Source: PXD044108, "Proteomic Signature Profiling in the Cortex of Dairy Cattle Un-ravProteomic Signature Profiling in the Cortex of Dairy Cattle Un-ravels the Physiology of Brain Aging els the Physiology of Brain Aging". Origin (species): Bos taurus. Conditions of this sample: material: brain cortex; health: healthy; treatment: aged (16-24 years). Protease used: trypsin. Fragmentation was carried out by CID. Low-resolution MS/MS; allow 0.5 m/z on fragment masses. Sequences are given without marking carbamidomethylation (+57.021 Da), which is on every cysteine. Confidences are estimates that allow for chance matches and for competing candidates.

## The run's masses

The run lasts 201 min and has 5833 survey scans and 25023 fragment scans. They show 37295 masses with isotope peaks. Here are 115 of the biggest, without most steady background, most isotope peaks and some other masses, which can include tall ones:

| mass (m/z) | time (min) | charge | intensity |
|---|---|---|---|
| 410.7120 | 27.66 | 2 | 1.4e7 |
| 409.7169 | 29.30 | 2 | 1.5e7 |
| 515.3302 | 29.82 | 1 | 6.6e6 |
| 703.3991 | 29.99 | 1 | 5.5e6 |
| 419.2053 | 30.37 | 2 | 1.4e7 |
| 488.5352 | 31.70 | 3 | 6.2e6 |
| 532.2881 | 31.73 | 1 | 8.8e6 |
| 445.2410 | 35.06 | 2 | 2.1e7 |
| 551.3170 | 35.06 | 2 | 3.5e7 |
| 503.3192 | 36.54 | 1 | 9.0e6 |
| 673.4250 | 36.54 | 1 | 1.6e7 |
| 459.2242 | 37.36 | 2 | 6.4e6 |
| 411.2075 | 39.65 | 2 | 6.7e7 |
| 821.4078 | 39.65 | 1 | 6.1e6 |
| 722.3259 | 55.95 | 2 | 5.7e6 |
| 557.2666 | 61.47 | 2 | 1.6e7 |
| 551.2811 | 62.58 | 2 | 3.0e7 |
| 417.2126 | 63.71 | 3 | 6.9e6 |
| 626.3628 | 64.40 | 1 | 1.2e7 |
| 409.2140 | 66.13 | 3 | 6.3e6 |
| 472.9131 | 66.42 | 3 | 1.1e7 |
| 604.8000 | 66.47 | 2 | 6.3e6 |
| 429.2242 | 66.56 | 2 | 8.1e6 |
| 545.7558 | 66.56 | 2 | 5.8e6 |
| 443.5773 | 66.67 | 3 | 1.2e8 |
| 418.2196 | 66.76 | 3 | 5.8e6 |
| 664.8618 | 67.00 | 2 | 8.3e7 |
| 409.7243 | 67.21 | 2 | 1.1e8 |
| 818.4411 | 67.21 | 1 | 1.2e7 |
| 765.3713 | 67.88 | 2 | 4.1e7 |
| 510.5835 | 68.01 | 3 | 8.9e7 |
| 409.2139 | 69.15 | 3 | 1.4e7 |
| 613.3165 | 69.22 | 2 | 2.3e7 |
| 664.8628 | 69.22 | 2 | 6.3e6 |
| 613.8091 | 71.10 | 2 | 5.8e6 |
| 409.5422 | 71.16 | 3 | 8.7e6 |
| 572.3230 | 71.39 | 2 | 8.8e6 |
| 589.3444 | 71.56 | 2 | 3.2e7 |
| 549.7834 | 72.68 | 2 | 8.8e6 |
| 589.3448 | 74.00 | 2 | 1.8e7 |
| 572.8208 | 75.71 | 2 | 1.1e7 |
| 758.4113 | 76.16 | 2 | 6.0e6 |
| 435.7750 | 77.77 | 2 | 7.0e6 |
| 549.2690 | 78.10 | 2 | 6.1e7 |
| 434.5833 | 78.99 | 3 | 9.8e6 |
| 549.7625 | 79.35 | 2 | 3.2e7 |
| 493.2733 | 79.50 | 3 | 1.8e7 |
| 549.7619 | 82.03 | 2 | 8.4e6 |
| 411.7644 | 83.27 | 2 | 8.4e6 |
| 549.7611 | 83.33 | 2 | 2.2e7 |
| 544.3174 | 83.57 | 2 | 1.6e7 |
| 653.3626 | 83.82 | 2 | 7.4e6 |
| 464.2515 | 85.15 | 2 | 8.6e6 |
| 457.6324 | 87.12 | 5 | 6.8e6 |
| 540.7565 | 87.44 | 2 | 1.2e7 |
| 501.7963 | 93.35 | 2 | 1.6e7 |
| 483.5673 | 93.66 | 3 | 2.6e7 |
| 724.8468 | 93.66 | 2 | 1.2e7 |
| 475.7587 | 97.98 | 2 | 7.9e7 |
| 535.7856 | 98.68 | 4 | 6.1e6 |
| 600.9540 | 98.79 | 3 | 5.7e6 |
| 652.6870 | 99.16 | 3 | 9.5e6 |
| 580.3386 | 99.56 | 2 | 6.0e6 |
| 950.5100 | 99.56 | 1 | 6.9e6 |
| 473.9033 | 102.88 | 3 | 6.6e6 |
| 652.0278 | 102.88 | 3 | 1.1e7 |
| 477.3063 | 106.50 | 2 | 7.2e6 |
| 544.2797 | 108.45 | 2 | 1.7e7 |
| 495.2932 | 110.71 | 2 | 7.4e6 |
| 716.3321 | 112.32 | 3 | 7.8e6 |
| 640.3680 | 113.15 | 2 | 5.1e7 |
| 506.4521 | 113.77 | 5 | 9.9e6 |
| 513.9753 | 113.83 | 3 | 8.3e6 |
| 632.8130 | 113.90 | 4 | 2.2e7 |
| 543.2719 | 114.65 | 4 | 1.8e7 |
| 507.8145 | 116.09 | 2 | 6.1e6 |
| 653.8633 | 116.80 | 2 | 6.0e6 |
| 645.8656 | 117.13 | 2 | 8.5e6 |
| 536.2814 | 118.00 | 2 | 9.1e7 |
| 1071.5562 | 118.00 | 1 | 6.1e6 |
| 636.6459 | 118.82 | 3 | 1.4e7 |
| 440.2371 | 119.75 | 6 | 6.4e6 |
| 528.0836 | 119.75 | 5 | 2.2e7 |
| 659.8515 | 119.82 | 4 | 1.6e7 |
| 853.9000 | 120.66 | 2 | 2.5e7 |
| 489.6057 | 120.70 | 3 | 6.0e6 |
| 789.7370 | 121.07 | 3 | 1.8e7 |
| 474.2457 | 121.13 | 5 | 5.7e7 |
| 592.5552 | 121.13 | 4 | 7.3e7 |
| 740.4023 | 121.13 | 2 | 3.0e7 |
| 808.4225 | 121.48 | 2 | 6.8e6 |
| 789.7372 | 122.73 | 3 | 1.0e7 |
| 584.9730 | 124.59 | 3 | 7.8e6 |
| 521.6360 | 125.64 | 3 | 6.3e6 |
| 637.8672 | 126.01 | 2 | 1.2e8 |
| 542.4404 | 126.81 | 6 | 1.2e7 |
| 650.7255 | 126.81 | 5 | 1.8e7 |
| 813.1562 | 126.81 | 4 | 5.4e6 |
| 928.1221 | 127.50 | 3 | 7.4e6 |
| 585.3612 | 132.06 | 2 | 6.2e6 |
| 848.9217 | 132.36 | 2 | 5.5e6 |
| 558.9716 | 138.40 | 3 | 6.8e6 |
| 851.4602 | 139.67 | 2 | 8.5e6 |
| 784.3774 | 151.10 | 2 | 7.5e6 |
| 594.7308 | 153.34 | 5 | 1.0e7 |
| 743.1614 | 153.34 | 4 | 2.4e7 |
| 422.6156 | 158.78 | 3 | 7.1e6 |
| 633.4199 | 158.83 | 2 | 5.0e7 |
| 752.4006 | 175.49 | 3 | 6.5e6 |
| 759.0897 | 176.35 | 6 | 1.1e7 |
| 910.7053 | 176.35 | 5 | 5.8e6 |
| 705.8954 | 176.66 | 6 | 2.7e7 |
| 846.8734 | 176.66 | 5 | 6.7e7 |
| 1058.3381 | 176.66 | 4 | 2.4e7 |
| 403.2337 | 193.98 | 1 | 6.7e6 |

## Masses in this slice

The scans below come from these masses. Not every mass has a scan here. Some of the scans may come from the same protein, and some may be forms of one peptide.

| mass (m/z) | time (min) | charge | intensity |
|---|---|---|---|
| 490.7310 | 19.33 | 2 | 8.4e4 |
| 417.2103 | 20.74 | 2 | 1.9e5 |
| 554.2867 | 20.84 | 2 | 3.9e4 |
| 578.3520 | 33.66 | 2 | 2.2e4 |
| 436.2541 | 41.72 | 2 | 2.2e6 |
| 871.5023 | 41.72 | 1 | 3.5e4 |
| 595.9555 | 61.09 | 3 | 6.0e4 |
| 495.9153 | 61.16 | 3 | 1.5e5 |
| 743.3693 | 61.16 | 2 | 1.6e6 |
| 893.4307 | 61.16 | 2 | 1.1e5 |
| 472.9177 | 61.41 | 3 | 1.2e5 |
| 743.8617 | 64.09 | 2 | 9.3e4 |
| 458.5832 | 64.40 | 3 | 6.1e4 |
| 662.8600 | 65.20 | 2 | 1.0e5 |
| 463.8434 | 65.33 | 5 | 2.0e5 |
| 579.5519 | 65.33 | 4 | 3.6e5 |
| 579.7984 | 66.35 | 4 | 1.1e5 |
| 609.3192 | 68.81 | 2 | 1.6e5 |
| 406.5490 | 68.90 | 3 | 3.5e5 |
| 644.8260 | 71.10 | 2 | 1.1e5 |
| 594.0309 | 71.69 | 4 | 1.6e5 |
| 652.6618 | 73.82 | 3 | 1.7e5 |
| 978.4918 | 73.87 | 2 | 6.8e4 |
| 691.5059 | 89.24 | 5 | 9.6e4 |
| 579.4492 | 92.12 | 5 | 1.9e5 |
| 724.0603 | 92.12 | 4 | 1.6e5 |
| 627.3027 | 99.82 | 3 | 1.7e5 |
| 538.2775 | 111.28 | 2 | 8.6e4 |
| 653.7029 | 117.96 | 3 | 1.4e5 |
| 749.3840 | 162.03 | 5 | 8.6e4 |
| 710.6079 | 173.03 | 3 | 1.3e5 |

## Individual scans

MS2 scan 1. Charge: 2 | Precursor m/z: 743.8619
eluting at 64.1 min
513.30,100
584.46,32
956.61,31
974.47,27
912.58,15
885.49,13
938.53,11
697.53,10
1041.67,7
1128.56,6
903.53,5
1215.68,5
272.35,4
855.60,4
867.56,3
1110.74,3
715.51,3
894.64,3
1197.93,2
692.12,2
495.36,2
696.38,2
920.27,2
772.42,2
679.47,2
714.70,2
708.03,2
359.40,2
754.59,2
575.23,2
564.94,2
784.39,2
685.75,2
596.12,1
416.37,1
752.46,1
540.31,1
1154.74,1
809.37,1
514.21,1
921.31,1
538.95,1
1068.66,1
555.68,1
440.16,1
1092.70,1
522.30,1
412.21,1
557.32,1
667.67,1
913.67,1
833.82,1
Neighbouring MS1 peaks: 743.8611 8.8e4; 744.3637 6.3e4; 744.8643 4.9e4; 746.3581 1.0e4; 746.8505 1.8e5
Sequences that fit:
#1 GDSVSQ(+0.98)GTGLAPGSPR (firm)
Protein: Fibrinogen alpha chain (FGA, P02672)
Assignments: 272.35 -> y2, 416.37 -> y4, 495.36 -> y5-H2O, 513.30 -> y5, 514.21 -> y5 isotope, 584.46 -> y6, 697.53 -> y7, 855.60 -> y9, 885.49 -> b10-H2O, 894.64 -> y10-H2O, 903.53 -> b10, 912.58 -> y10, 913.67 -> y10 isotope, 956.61 -> b11-H2O, 974.47 -> b11, 1041.67 -> y11, 1128.56 -> b13, 1215.68 -> b14

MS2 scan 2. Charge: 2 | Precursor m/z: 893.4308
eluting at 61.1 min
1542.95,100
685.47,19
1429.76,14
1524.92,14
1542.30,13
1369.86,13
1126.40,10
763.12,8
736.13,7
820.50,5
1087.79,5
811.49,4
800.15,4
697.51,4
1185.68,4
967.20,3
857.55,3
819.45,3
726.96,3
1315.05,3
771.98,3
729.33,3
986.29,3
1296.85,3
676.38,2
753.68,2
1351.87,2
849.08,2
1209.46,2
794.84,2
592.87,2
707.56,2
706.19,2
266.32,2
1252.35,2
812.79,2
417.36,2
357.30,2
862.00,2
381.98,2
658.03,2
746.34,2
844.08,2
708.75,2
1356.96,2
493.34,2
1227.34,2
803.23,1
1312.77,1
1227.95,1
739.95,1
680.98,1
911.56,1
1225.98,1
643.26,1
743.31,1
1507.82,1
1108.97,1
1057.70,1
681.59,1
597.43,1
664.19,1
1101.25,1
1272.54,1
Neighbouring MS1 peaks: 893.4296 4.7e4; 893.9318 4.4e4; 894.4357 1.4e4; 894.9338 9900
Sequences that fit:
#1 VSETPGQTEQKEDLPQ (firm)
Protein: Glycophorin B (gypb, D5MTL9)
Assignments: 676.38 -> y12-H2O^2+, 685.47 -> y12^2+, 726.96 -> y13-H2O^2+, 729.33 -> y6, 736.13 -> y13^2+, 771.98 -> b14^2+, 820.50 -> b15^2+, 857.55 -> y7, 1087.79 -> y9, 1185.68 -> b11, 1296.85 -> b12-H2O, 1351.87 -> y12-H2O, 1369.86 -> y12, 1429.76 -> b13, 1524.92 -> b14-H2O, 1542.95 -> b14

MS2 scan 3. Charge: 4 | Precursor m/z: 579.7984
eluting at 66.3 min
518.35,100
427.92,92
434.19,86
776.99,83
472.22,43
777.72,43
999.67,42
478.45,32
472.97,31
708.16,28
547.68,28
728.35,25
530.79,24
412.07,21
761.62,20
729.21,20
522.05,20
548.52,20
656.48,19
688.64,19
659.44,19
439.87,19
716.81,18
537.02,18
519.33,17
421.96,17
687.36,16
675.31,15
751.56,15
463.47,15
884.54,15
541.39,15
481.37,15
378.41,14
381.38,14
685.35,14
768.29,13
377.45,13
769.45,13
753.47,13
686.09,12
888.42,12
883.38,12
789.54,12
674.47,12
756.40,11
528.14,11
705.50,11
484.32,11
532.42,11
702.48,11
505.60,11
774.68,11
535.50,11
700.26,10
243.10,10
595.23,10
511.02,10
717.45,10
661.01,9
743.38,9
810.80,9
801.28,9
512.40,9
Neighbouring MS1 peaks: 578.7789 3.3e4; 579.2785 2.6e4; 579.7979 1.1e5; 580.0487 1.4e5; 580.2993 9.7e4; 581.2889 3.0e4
Sequences that fit:
#1 GDKELLIDN(+0.98)EKVTSGHTTTTR (fair)
#2 GDKELLIDNEKVTSGHTTTTR selected as M+1 (speculative)
Protein: Fibrinogen alpha chain (FGA, P02672), if the peptide is right
Assignments for the leading candidate: 377.45 -> y3, 478.45 -> y4, 595.23 -> y11^2+, 656.48 -> b6, 659.44 -> y12^2+, 751.56 -> b7-H2O, 774.68 -> y14^2+, 801.28 -> b15^2+, 884.54 -> b8, 999.67 -> b9

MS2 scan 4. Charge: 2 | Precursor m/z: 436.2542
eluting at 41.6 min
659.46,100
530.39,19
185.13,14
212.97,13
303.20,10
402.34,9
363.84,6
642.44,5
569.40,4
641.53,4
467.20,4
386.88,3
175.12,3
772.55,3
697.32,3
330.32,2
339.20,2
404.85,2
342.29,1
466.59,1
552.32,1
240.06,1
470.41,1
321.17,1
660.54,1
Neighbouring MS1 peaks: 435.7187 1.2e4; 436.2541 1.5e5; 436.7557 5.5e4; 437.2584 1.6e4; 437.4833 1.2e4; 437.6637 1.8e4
Sequences that fit:
#1 VIEQVQR (firm)
Protein: Fibrinogen alpha chain (FGA, P02672)
Assignments: 175.12 -> y1, 185.13 -> a2, 303.20 -> y2, 330.32 -> y5^2+, 342.29 -> b3, 386.88 -> y6^2+, 402.34 -> y3, 470.41 -> b4, 530.39 -> y4, 569.40 -> b5, 641.53 -> y5-H2O, 642.44 -> y5-NH3, 659.46 -> y5, 660.54 -> y5 isotope, 772.55 -> y6

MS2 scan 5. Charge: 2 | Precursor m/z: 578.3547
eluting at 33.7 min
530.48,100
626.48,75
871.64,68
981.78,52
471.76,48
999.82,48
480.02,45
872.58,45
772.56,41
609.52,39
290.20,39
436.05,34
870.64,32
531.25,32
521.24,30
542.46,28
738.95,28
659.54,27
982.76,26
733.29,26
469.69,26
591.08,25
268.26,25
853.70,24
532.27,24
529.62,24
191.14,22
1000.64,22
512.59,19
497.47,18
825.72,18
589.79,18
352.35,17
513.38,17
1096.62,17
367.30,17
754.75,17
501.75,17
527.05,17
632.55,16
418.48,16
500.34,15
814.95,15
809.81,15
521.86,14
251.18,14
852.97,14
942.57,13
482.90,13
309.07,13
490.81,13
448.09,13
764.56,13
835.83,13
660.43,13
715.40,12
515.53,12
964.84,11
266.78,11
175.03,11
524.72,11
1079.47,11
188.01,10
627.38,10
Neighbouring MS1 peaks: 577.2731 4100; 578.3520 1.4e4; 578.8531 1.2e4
Against scan 4, this peptide measures about 284.20 Da heavier. Recurring here: scan 4's y4, y5 and y6. Shifted by that mass: that scan's b3 to 626.48 (b5 here), b4 to 754.75 (b6 here), b5 to 853.70 (b7 here).
Sequences that fit:
#1 RKVIEQVQR (firm)
Protein: Fibrinogen alpha chain (FGA, P02672)
Assignments: 268.26 -> b2-NH3, 497.47 -> b4, 530.48 -> y4, 609.52 -> b5-NH3, 626.48 -> b5, 627.38 -> b5 isotope, 659.54 -> y5, 660.43 -> y5 isotope, 754.75 -> b6, 772.56 -> y6, 825.72 -> a7, 853.70 -> b7, 871.64 -> y7, 872.58 -> y7 isotope, 981.78 -> b8, 999.82 -> y8, 1000.64 -> y8 isotope

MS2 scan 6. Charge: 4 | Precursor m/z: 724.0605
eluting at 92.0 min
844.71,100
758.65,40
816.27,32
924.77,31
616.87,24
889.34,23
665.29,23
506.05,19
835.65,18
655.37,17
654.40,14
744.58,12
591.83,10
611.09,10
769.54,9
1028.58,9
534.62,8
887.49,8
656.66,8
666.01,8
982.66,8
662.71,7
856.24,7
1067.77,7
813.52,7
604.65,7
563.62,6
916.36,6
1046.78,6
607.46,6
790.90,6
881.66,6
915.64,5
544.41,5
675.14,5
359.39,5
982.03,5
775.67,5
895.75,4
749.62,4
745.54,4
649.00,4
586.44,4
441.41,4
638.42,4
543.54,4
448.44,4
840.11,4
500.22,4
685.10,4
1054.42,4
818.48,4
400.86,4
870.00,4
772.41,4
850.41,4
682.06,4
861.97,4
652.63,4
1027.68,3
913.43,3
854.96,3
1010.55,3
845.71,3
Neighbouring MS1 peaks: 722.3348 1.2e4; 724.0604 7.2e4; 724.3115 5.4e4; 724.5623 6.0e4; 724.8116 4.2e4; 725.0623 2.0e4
Sequences that fit:
#1 EVVKSEDGSDCGDADFDWHHTFPSR (firm)
Protein: Fibrinogen alpha chain (FGA, P02672)
Assignments: 359.39 -> y3, 534.62 -> y8^2+, 543.54 -> b5, 591.83 -> y9^2+, 607.46 -> y5, 616.87 -> y15^3+, 654.40 -> b6-H2O, 655.37 -> y16^3+ or b6-NH3, 744.58 -> y6, 745.54 -> y6 isotope, 758.65 -> y12^2+, 769.54 -> b7-H2O, 816.27 -> y13^2+, 835.65 -> y14-H2O^2+, 844.71 -> y14^2+ or b8, 881.66 -> y7, 889.34 -> y23^3+, 924.77 -> y15^2+, 1028.58 -> b10-H2O, 1046.78 -> b10, 1067.77 -> y8

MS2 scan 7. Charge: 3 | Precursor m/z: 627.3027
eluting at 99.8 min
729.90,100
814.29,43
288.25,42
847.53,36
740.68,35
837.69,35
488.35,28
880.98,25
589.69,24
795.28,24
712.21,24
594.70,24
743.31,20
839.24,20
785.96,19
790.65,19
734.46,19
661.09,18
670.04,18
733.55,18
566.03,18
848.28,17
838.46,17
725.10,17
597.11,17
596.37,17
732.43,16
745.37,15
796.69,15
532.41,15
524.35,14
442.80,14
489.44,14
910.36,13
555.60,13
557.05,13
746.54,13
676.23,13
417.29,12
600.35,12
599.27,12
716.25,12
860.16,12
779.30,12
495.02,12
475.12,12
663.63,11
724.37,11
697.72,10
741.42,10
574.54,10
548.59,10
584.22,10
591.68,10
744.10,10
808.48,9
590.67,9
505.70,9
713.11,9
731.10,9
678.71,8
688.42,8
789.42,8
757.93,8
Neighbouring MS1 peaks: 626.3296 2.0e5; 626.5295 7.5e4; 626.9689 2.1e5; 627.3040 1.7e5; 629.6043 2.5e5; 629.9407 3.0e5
Sequences that fit:
#1 ANNNDNTFKQISEDLR selected as M+1 (tentative)
#2 AN(+0.98)NNDNTFKQISEDLR (speculative)
#3 ANNNDN(+0.98)TFKQISEDLR (speculative)
#4 ANNN(+0.98)DNTFKQISEDLR (speculative)
Protein: Fibrinogen alpha chain (FGA, P02672)
Assignments for the leading candidate: 288.25 -> y2, 495.02 -> y8^2+, 532.41 -> y4, 574.54 -> b10^2+, 729.90 -> b13-H2O^2+, 732.43 -> y6, 733.55 -> y12^2+, 790.65 -> y13^2+, 796.69 -> b14^2+, 847.53 -> y14^2+

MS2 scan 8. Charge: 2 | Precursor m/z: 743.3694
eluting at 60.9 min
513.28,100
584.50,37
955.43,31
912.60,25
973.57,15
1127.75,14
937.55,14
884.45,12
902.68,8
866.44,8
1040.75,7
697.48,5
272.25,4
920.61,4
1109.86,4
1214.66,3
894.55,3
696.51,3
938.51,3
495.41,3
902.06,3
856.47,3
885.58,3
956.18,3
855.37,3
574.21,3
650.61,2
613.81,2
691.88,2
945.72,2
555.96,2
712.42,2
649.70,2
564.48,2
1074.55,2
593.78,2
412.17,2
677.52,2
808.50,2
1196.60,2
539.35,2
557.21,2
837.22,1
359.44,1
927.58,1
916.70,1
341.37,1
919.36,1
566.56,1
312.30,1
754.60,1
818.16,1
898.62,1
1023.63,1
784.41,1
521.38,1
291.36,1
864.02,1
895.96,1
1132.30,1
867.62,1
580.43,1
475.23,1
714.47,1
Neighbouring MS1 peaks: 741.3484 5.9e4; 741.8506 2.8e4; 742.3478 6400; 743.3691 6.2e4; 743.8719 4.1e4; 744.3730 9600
Relative to scan 1, this peptide measures about 0.98 Da lighter. Shared peaks include scan 1's y2, y5, y6, y7, y9 and y10.
Sequences that fit:
#1 GDSVSQGTGLAPGSPR (firm)
Protein: Fibrinogen alpha chain (FGA, P02672)
Assignments: 272.25 -> y2, 495.41 -> y5-H2O, 513.28 -> y5, 574.21 -> b6, 584.50 -> y6, 697.48 -> y7, 855.37 -> y9, 884.45 -> b10-H2O, 894.55 -> y10-H2O, 902.68 -> b10, 912.60 -> y10, 955.43 -> b11-H2O, 973.57 -> b11, 1040.75 -> y11, 1127.75 -> y12 or b13, 1214.66 -> b14

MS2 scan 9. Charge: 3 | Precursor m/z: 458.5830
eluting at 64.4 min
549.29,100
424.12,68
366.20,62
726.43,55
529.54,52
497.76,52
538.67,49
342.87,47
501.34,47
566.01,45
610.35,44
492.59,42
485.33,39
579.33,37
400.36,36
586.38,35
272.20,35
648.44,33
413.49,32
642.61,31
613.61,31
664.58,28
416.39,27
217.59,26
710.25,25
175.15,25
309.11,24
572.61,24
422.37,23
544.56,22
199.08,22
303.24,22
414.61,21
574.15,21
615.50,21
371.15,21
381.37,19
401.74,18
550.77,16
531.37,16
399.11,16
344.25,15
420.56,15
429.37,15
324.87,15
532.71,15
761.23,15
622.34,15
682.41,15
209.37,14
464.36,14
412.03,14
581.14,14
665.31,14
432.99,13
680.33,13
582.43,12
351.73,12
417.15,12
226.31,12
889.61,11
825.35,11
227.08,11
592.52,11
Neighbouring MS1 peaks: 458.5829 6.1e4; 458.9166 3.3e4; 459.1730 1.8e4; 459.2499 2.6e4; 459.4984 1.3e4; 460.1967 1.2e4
Sequences that fit:
#1 NVRDQLVDMKR (firm)
Protein: Fibrinogen alpha chain (FGA, P02672)
Assignments: 175.15 -> y1, 303.24 -> y2, 324.87 -> y5^2+, 381.37 -> y6^2+, 413.49 -> b7^2+, 485.33 -> b4, 531.37 -> y4-H2O, 549.29 -> y4, 581.14 -> y9^2+, 648.44 -> y5, 726.43 -> b6, 889.61 -> y7

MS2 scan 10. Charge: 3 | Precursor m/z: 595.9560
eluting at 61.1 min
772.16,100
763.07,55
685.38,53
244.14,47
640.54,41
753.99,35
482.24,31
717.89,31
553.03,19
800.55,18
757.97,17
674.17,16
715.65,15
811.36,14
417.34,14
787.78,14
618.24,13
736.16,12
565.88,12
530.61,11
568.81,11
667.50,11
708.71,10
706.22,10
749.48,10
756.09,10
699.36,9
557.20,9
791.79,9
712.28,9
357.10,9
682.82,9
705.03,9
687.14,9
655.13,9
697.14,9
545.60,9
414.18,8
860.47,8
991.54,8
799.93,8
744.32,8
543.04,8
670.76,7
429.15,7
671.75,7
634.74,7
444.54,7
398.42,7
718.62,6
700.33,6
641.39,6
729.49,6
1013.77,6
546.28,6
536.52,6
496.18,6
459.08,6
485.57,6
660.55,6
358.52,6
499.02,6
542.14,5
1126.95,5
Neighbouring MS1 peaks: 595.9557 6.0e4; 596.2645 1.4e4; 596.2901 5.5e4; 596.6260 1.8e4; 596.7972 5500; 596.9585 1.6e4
The same neutral mass as scan 2, at another charge and at about the same time. Recurring here: that scan's b14^2+, y6, y12^2+ and y13^2+.
Sequences that fit:
#1 VSETPGQTEQKEDLPQ (firm)
Protein: Glycophorin B (gypb, D5MTL9)
Assignments: 244.14 -> y2, 357.10 -> y3, 417.34 -> b4, 685.38 -> y12^2+, 699.36 -> b7, 715.65 -> b13^2+, 729.49 -> y6, 736.16 -> y13^2+, 763.07 -> b14-H2O^2+, 772.16 -> b14^2+, 800.55 -> b8 or y14^2+

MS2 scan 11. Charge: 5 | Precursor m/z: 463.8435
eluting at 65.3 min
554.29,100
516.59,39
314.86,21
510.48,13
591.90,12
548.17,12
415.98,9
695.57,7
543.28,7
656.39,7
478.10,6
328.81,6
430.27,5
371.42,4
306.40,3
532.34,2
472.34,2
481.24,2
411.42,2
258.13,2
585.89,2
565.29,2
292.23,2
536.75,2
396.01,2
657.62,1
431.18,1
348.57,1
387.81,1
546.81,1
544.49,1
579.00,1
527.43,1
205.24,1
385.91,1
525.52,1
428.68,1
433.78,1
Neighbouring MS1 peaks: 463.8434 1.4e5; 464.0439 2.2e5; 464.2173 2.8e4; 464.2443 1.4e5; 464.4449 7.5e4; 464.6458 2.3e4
Sequences that fit:
#1 GDKELLIDNEKVTSGHTTTTR (good)
Protein: Fibrinogen alpha chain (FGA, P02672)
Assignments: 258.13 -> y2-H2O, 328.81 -> b6^2+, 430.27 -> b4, 431.18 -> b4 isotope, 481.24 -> y9^2+, 510.48 -> y14-H2O^3+, 516.59 -> y14^3+, 543.28 -> b5, 548.17 -> y15-H2O^3+, 554.29 -> y15^3+, 591.90 -> y16^3+, 656.39 -> b6

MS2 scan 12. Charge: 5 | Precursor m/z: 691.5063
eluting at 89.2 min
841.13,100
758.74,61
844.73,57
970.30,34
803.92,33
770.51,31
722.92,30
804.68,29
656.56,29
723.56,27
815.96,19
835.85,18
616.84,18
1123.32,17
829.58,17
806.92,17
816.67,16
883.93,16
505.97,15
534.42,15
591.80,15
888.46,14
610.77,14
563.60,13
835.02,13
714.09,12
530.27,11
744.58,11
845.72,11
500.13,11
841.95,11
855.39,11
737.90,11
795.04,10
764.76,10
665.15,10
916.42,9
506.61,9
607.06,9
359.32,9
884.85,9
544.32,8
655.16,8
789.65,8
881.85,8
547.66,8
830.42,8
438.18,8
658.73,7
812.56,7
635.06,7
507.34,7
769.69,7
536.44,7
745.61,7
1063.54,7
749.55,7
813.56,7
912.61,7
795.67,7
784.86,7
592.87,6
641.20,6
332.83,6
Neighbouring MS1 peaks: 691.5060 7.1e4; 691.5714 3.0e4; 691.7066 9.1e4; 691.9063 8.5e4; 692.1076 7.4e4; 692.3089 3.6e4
Against scan 6, this peptide measures about 560.28 Da heavier. Recurring here: scan 6's y3, y6, y8^2+, y9^2+ and y13^2+.
Sequences that fit:
#1 TETTKEVVKSEDGSDCGDADFDWHHTFPSR (firm)
Protein: Fibrinogen alpha chain (FGA, P02672)
Assignments: 359.32 -> y3, 534.42 -> y8^2+, 544.32 -> b5-NH3, 591.80 -> y9^2+, 616.84 -> b11^2+ or y15^3+, 655.16 -> y16^3+, 722.92 -> y11^2+, 744.58 -> y6, 795.04 -> b15-H2O^2+, 803.92 -> b15^2+, 815.96 -> y13^2+, 844.73 -> y14^2+, 883.93 -> b16^2+, 888.46 -> b8, 912.61 -> b17^2+, 970.30 -> b18^2+

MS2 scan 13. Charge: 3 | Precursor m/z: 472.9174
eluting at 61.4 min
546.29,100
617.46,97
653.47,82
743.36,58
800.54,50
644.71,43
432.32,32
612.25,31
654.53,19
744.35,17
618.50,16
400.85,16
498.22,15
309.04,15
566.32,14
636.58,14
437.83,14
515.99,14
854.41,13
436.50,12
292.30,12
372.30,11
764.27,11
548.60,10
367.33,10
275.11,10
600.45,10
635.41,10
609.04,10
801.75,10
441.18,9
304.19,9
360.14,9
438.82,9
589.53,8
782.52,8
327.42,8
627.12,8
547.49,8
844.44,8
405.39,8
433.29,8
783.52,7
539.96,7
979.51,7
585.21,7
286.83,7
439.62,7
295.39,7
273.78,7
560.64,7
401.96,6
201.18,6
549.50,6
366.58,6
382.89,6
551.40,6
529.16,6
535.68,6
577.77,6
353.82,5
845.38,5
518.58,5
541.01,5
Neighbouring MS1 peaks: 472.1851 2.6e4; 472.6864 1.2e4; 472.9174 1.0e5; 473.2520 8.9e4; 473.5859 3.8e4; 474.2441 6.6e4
Sequences that fit:
#1 RFQNAFSQYKK (firm)
Protein: Conglutinin (CGN1, P23805)
Assignments: 273.78 -> b4^2+, 275.11 -> y2, 304.19 -> b2, 327.42 -> y5^2+, 372.30 -> y9^3+, 382.89 -> b6^2+, 400.85 -> y6^2+, 432.32 -> b3, 433.29 -> b3 isotope, 436.50 -> y7^2+, 546.29 -> b4, 547.49 -> b4 isotope, 566.32 -> y4, 617.46 -> b5, 618.50 -> b5 isotope, 653.47 -> y5, 654.53 -> y5 isotope, 764.27 -> b6, 800.54 -> y6, 979.51 -> b8

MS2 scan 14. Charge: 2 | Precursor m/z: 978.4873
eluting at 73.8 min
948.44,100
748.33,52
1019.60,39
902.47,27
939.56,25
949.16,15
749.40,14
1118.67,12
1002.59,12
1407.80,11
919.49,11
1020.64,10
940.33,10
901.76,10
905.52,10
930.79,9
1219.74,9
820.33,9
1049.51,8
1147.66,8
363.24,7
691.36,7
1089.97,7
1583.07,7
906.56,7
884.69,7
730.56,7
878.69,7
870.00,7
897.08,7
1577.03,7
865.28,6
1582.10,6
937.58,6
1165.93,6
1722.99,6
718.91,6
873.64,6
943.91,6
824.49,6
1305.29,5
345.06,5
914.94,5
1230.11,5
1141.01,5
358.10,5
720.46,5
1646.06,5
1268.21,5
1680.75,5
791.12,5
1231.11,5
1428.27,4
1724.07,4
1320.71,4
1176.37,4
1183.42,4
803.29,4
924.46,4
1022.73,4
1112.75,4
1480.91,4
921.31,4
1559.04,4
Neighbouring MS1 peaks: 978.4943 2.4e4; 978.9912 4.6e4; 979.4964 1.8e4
Sequences that fit:
#1 QFVSSSTTVNR(+0.98)GGSAIESK (good)
Protein: Fibrinogen alpha chain (FGA, P02672)
Assignments: 358.10 -> b3-NH3, 363.24 -> y3, 691.36 -> y7, 720.46 -> b7-NH3, 748.33 -> y8, 749.40 -> y8 isotope, 820.33 -> b8-H2O, 905.52 -> y9, 906.56 -> y9 isotope, 919.49 -> b9-H2O, 937.58 -> b9, 1002.59 -> y10-NH3, 1019.60 -> y10, 1020.64 -> y10 isotope, 1118.67 -> y11, 1219.74 -> y12, 1320.71 -> y13, 1407.80 -> y14, 1480.91 -> b15, 1722.99 -> b17, 1724.07 -> b17 isotope

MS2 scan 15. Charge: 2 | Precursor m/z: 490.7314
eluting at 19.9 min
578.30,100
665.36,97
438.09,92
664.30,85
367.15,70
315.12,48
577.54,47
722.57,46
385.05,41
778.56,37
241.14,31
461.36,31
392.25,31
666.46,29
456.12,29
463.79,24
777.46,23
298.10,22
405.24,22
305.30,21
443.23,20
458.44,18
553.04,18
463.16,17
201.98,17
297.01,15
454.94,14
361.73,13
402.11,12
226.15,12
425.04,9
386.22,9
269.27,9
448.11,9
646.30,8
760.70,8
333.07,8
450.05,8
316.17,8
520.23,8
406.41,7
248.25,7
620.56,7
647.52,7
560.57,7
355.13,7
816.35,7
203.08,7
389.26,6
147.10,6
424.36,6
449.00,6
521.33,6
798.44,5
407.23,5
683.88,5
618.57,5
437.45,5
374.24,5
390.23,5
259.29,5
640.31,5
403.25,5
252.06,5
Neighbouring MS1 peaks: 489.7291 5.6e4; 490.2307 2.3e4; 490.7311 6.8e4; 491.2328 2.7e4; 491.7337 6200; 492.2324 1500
Sequences that fit:
#1 EEGSVSSGTK (firm)
Protein: Fibrinogen alpha chain (FGA, P02672)
Assignments: 147.10 -> y1, 241.14 -> b2-H2O, 248.25 -> y2, 298.10 -> b3-H2O, 305.30 -> y3, 316.17 -> b3, 361.73 -> y8^2+, 374.24 -> y4-H2O, 392.25 -> y4, 578.30 -> y6, 665.36 -> y7, 666.46 -> y7 isotope, 722.57 -> y8, 816.35 -> b9-H2O

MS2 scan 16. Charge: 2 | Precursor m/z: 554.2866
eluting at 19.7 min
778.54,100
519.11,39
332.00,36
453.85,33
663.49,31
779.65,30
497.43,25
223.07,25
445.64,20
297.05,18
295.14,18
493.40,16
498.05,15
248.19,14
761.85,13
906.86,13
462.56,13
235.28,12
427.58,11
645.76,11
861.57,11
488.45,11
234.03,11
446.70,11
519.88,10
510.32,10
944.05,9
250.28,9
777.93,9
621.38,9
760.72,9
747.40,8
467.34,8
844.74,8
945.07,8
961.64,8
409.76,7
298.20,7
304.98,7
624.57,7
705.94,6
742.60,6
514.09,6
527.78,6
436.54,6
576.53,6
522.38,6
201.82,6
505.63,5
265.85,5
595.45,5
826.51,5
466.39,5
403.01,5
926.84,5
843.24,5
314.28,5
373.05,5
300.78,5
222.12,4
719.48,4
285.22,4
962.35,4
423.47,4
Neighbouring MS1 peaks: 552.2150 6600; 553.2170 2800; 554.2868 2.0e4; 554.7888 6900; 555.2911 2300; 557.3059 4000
Sequences that fit:
#1 NSKDSNTLTK (firm)
Protein: Fibrinogen alpha chain (FGA, P02672)
Assignments: 248.19 -> y2, 453.85 -> y8^2+, 462.56 -> y4, 497.43 -> y9^2+, 576.53 -> y5, 663.49 -> y6, 719.48 -> a7, 747.40 -> b7, 778.54 -> y7, 779.65 -> y7 isotope, 906.86 -> y8, 961.64 -> b9

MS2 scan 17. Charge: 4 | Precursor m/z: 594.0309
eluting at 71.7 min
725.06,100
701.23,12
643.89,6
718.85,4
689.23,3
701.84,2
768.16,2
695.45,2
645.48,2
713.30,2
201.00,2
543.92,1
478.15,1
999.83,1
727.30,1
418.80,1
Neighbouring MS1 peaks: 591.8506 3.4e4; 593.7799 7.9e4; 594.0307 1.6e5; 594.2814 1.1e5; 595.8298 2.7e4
Sequences that fit:
#1 AEAGDSHEQASGSSVLELEKGDR selected as M+1 (speculative)
#2 AEAGDSHEQ(+0.98)ASGSSVLELEKGDR (speculative)
Protein: Protein HP-25 homolog 1 (Q2KIX7), if the peptide is right
Assignments for the leading candidate: 643.89 -> y18^3+, 701.23 -> y20^3+, 718.85 -> y21-H2O^3+

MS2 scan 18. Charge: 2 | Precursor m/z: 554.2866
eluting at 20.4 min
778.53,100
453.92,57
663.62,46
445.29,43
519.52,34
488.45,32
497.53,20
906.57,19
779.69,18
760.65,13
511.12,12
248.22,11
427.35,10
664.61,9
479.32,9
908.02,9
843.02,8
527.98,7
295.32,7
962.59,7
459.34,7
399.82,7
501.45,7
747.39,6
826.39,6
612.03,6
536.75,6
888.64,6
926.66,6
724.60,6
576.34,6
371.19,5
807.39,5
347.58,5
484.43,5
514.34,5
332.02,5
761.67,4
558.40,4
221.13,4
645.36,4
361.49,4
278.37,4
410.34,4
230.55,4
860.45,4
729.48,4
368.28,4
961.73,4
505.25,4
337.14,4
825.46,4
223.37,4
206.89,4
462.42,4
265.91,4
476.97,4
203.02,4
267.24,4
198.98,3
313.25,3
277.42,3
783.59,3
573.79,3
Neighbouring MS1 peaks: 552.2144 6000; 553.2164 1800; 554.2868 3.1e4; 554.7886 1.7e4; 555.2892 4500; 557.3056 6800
The same precursor as scan 16. The peaks in common include that scan's y2, y4, y5, y6, y7, y8, y8^2+ and y9^2+.
Sequences that fit:
#1 NSKDSNTLTK (firm)
Protein: Fibrinogen alpha chain (FGA, P02672)
Assignments: 248.22 -> y2, 313.25 -> b3-NH3, 427.35 -> b4-H2O, 445.29 -> b4, 453.92 -> y8^2+, 462.42 -> y4, 488.45 -> y9-H2O^2+, 497.53 -> y9^2+, 514.34 -> b5-H2O, 558.40 -> y5-H2O, 576.34 -> y5, 645.36 -> y6-H2O, 663.62 -> y6, 664.61 -> y6 isotope, 729.48 -> b7-H2O, 747.39 -> b7, 778.53 -> y7, 779.69 -> y7 isotope, 860.45 -> b8, 888.64 -> y8-H2O, 906.57 -> y8

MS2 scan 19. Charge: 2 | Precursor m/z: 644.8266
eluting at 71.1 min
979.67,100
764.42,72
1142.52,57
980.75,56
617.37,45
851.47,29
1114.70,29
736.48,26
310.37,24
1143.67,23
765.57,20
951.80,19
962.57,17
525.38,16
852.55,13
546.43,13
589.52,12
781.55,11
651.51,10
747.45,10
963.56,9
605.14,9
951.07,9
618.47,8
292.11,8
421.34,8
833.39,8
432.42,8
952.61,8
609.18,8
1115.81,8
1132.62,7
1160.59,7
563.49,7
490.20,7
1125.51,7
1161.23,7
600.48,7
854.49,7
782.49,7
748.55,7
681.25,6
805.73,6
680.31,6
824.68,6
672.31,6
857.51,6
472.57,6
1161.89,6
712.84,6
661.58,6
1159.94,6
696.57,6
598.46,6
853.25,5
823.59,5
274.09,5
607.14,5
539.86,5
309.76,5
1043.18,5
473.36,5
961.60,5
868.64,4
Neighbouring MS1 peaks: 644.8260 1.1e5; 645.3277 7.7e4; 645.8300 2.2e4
Against scan 13, the neutral mass is about 128.09 Da lighter. Recurring here: that scan's b3, b4, b5, b6 and b8. Shifted by that mass: that scan's y5 to 525.38 (y4 here), y6 to 672.31 (y5 here).
Sequences that fit:
#1 RFQNAFSQYK (firm)
Protein: Conglutinin (CGN1, P23805)
Assignments: 292.11 -> y2-H2O, 310.37 -> y2, 421.34 -> y3-NH3, 432.42 -> b3, 525.38 -> y4, 546.43 -> b4, 600.48 -> b5-NH3, 617.37 -> b5, 618.47 -> b5 isotope, 672.31 -> y5, 736.48 -> a6, 747.45 -> b6-NH3, 764.42 -> b6, 765.57 -> b6 isotope, 823.59 -> a7, 833.39 -> b7-H2O, 851.47 -> b7, 852.55 -> b7 isotope, 857.51 -> y7, 961.60 -> b8-H2O, 962.57 -> b8-NH3, 963.56 -> b8-NH3 isotope, 979.67 -> b8, 980.75 -> b8 isotope, 1114.70 -> y9-H2O or a9, 1125.51 -> b9-NH3, 1132.62 -> y9, 1142.52 -> b9, 1143.67 -> b9 isotope

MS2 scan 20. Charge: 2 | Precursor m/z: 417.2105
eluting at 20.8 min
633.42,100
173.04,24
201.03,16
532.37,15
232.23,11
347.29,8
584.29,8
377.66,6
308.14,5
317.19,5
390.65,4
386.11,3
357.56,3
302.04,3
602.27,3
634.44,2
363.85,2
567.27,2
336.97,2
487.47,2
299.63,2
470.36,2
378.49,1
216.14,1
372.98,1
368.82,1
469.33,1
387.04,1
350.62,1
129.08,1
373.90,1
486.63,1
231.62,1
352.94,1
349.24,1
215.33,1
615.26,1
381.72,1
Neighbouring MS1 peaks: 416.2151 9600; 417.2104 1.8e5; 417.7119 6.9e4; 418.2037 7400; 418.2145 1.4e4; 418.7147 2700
Sequences that fit:
#1 TVTNADGR (firm)
Protein: Fibrinogen alpha chain (FGA, P02672)
Assignments: 173.04 -> a2, 201.03 -> b2, 232.23 -> y2, 317.19 -> y6^2+, 347.29 -> y3, 532.37 -> y5, 584.29 -> b6-H2O, 602.27 -> b6, 633.42 -> y6, 634.44 -> y6 isotope

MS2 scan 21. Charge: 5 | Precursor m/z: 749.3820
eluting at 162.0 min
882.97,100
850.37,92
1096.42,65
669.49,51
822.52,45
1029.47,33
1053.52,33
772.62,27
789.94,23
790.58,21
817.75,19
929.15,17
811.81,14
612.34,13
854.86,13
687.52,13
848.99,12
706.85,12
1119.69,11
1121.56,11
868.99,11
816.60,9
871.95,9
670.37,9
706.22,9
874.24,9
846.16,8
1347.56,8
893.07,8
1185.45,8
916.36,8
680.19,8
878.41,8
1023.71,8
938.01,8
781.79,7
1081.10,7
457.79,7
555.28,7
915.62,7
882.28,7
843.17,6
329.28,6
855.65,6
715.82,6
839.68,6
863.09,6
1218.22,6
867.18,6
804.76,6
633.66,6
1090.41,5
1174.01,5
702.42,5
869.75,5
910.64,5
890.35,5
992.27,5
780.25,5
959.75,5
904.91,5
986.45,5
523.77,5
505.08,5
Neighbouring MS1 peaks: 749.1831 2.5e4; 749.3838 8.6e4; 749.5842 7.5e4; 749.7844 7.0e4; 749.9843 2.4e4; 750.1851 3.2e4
Sequences that fit:
#1 SQLQEAPLEWKALLEMQQTKMVLETFGGDGHAR selected as M+1 (fair)
Protein: Fibrinogen alpha chain (FGA, P02672), if the peptide is right
Assignments: 329.28 -> b3, 555.28 -> y5, 612.34 -> y6, 669.49 -> y7, 670.37 -> y7 isotope, 804.76 -> b14^2+, 811.81 -> y22^3+, 816.60 -> y8, 868.99 -> b15^2+, 874.24 -> y16^2+, 916.36 -> y24^3+, 929.15 -> y17-H2O^2+, 938.01 -> y17^2+, 1029.47 -> y27^3+

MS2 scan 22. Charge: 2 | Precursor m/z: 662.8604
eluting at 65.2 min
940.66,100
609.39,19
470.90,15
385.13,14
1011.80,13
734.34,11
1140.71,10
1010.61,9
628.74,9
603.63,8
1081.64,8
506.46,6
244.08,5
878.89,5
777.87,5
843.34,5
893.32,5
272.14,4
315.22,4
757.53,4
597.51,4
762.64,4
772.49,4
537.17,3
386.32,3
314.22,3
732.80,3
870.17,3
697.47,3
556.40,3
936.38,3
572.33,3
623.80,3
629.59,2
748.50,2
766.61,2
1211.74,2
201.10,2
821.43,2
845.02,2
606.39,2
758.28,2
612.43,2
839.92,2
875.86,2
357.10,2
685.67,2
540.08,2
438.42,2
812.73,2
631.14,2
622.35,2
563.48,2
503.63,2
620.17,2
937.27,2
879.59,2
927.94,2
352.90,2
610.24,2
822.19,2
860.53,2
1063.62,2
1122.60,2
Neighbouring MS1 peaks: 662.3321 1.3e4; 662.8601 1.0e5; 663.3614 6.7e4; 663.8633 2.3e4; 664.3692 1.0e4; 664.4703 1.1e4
Sequences that fit:
#1 IAEAPASEAVAAPK (firm)
Protein: Microtubule-associated protein (MAP2, F1MEW3)
Assignments: 244.08 -> y2, 314.22 -> b3, 315.22 -> y3, 385.13 -> b4, 470.90 -> y10^2+, 506.46 -> y11^2+, 556.40 -> y6, 606.39 -> y13^2+, 772.49 -> y8, 940.66 -> y10, 1010.61 -> b11, 1011.80 -> y11, 1081.64 -> b12, 1140.71 -> y12, 1211.74 -> y13

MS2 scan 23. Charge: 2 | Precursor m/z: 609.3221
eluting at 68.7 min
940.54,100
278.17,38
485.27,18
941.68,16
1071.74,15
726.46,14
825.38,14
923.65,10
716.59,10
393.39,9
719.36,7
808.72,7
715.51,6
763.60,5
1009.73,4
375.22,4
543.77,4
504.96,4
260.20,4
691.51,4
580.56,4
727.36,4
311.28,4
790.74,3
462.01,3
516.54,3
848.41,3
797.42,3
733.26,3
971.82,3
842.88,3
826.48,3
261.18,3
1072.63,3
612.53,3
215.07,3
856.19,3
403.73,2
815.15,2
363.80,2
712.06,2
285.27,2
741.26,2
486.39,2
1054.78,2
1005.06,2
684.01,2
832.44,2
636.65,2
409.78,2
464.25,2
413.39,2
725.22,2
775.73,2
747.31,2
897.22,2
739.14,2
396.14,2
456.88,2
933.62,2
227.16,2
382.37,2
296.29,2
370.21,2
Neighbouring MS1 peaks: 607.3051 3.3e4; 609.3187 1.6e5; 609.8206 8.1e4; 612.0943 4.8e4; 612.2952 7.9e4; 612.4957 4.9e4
Against scan 9, this peptide measures about 156.10 Da lighter. Recurring here: that scan's b4 and b6. Shifted by that mass: that scan's y4 to 393.39 (y3 here).
Sequences that fit:
#1 NVRDQLVDMK (firm)
Protein: Fibrinogen alpha chain (FGA, P02672)
Assignments: 260.20 -> y2-H2O, 278.17 -> y2, 375.22 -> y3-H2O, 393.39 -> y3, 485.27 -> b4, 486.39 -> b4 isotope, 715.51 -> y6-H2O, 726.46 -> b6, 727.36 -> b6 isotope, 825.38 -> b7, 826.48 -> b7 isotope, 848.41 -> y7, 923.65 -> b8-NH3, 940.54 -> b8, 941.68 -> b8 isotope, 1071.74 -> b9, 1072.63 -> b9 isotope

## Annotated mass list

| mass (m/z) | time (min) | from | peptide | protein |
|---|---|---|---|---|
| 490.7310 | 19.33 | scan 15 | EEGSVSSGTK | FGA |
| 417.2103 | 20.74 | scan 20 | TVTNADGR | FGA |
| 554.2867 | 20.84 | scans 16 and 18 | NSKDSNTLTK | FGA |
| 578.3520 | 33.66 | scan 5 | RKVIEQVQR | FGA |
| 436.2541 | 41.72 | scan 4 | VIEQVQR | FGA |
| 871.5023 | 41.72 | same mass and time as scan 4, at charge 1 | VIEQVQR | FGA |
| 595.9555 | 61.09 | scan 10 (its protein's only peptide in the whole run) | VSETPGQTEQKEDLPQ | gypb (rests on one peptide) |
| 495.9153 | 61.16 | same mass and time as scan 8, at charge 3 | GDSVSQGTGLAPGSPR | FGA |
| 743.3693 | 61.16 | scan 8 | GDSVSQGTGLAPGSPR | FGA |
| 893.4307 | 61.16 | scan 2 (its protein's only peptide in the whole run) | VSETPGQTEQKEDLPQ | gypb (rests on one peptide) |
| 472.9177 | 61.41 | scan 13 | RFQNAFSQYKK | CGN1 |
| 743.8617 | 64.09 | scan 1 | GDSVSQ(+0.98)GTGLAPGSPR | FGA |
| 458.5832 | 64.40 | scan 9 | NVRDQLVDMKR | FGA |
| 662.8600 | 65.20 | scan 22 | IAEAPASEAVAAPK | MAP2 |
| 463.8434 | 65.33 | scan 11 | GDKELLIDNEKVTSGHTTTTR | FGA |
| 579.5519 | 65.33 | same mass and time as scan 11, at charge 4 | GDKELLIDNEKVTSGHTTTTR | FGA |
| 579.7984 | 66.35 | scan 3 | GDKELLIDN(+0.98)EKVTSGHTTTTR (uncertain) | FGA, if the peptide is right |
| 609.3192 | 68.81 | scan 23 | NVRDQLVDMK | FGA |
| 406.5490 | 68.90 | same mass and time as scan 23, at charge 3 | NVRDQLVDMK | FGA |
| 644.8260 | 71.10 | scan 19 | RFQNAFSQYK | CGN1 |
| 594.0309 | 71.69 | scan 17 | AEAGDSHEQASGSSVLELEKGDR selected as M+1 (only a guess) | Protein HP-25 homolog 1 (Q2KIX7), if the peptide is right |
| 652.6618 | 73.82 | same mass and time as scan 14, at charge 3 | QFVSSSTTVNR(+0.98)GGSAIESK | FGA |
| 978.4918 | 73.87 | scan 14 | QFVSSSTTVNR(+0.98)GGSAIESK | FGA |
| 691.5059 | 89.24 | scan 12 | TETTKEVVKSEDGSDCGDADFDWHHTFPSR | FGA |
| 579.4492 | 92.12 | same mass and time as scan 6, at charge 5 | EVVKSEDGSDCGDADFDWHHTFPSR | FGA |
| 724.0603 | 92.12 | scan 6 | EVVKSEDGSDCGDADFDWHHTFPSR | FGA |
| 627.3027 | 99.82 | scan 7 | ANNNDNTFKQISEDLR selected as M+1 (uncertain) | FGA |
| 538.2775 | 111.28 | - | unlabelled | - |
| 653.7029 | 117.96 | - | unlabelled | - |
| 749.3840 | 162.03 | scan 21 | SQLQEAPLEWKALLEMQQTKMVLETFGGDGHAR selected as M+1 (uncertain) | FGA, if the peptide is right |
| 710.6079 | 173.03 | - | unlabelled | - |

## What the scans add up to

- Scans 1, 4, 5, 6, 7, 8, 9, 11, 12, 14, 15, 16, 18, 20 and 23: 13 peptides of Fibrinogen alpha chain (FGA, P02672). These scans cover residues 101-110, 123-138, 146-154, 161-171, 275-290, 410-419, 432-452, 462-499 and 550-568 of its 615 residues. Scans 3 and 21 may belong here too.
- Scans 13 and 19: 2 peptides of Conglutinin (CGN1, P23805). These scans cover residues 234-244 of its 371 residues.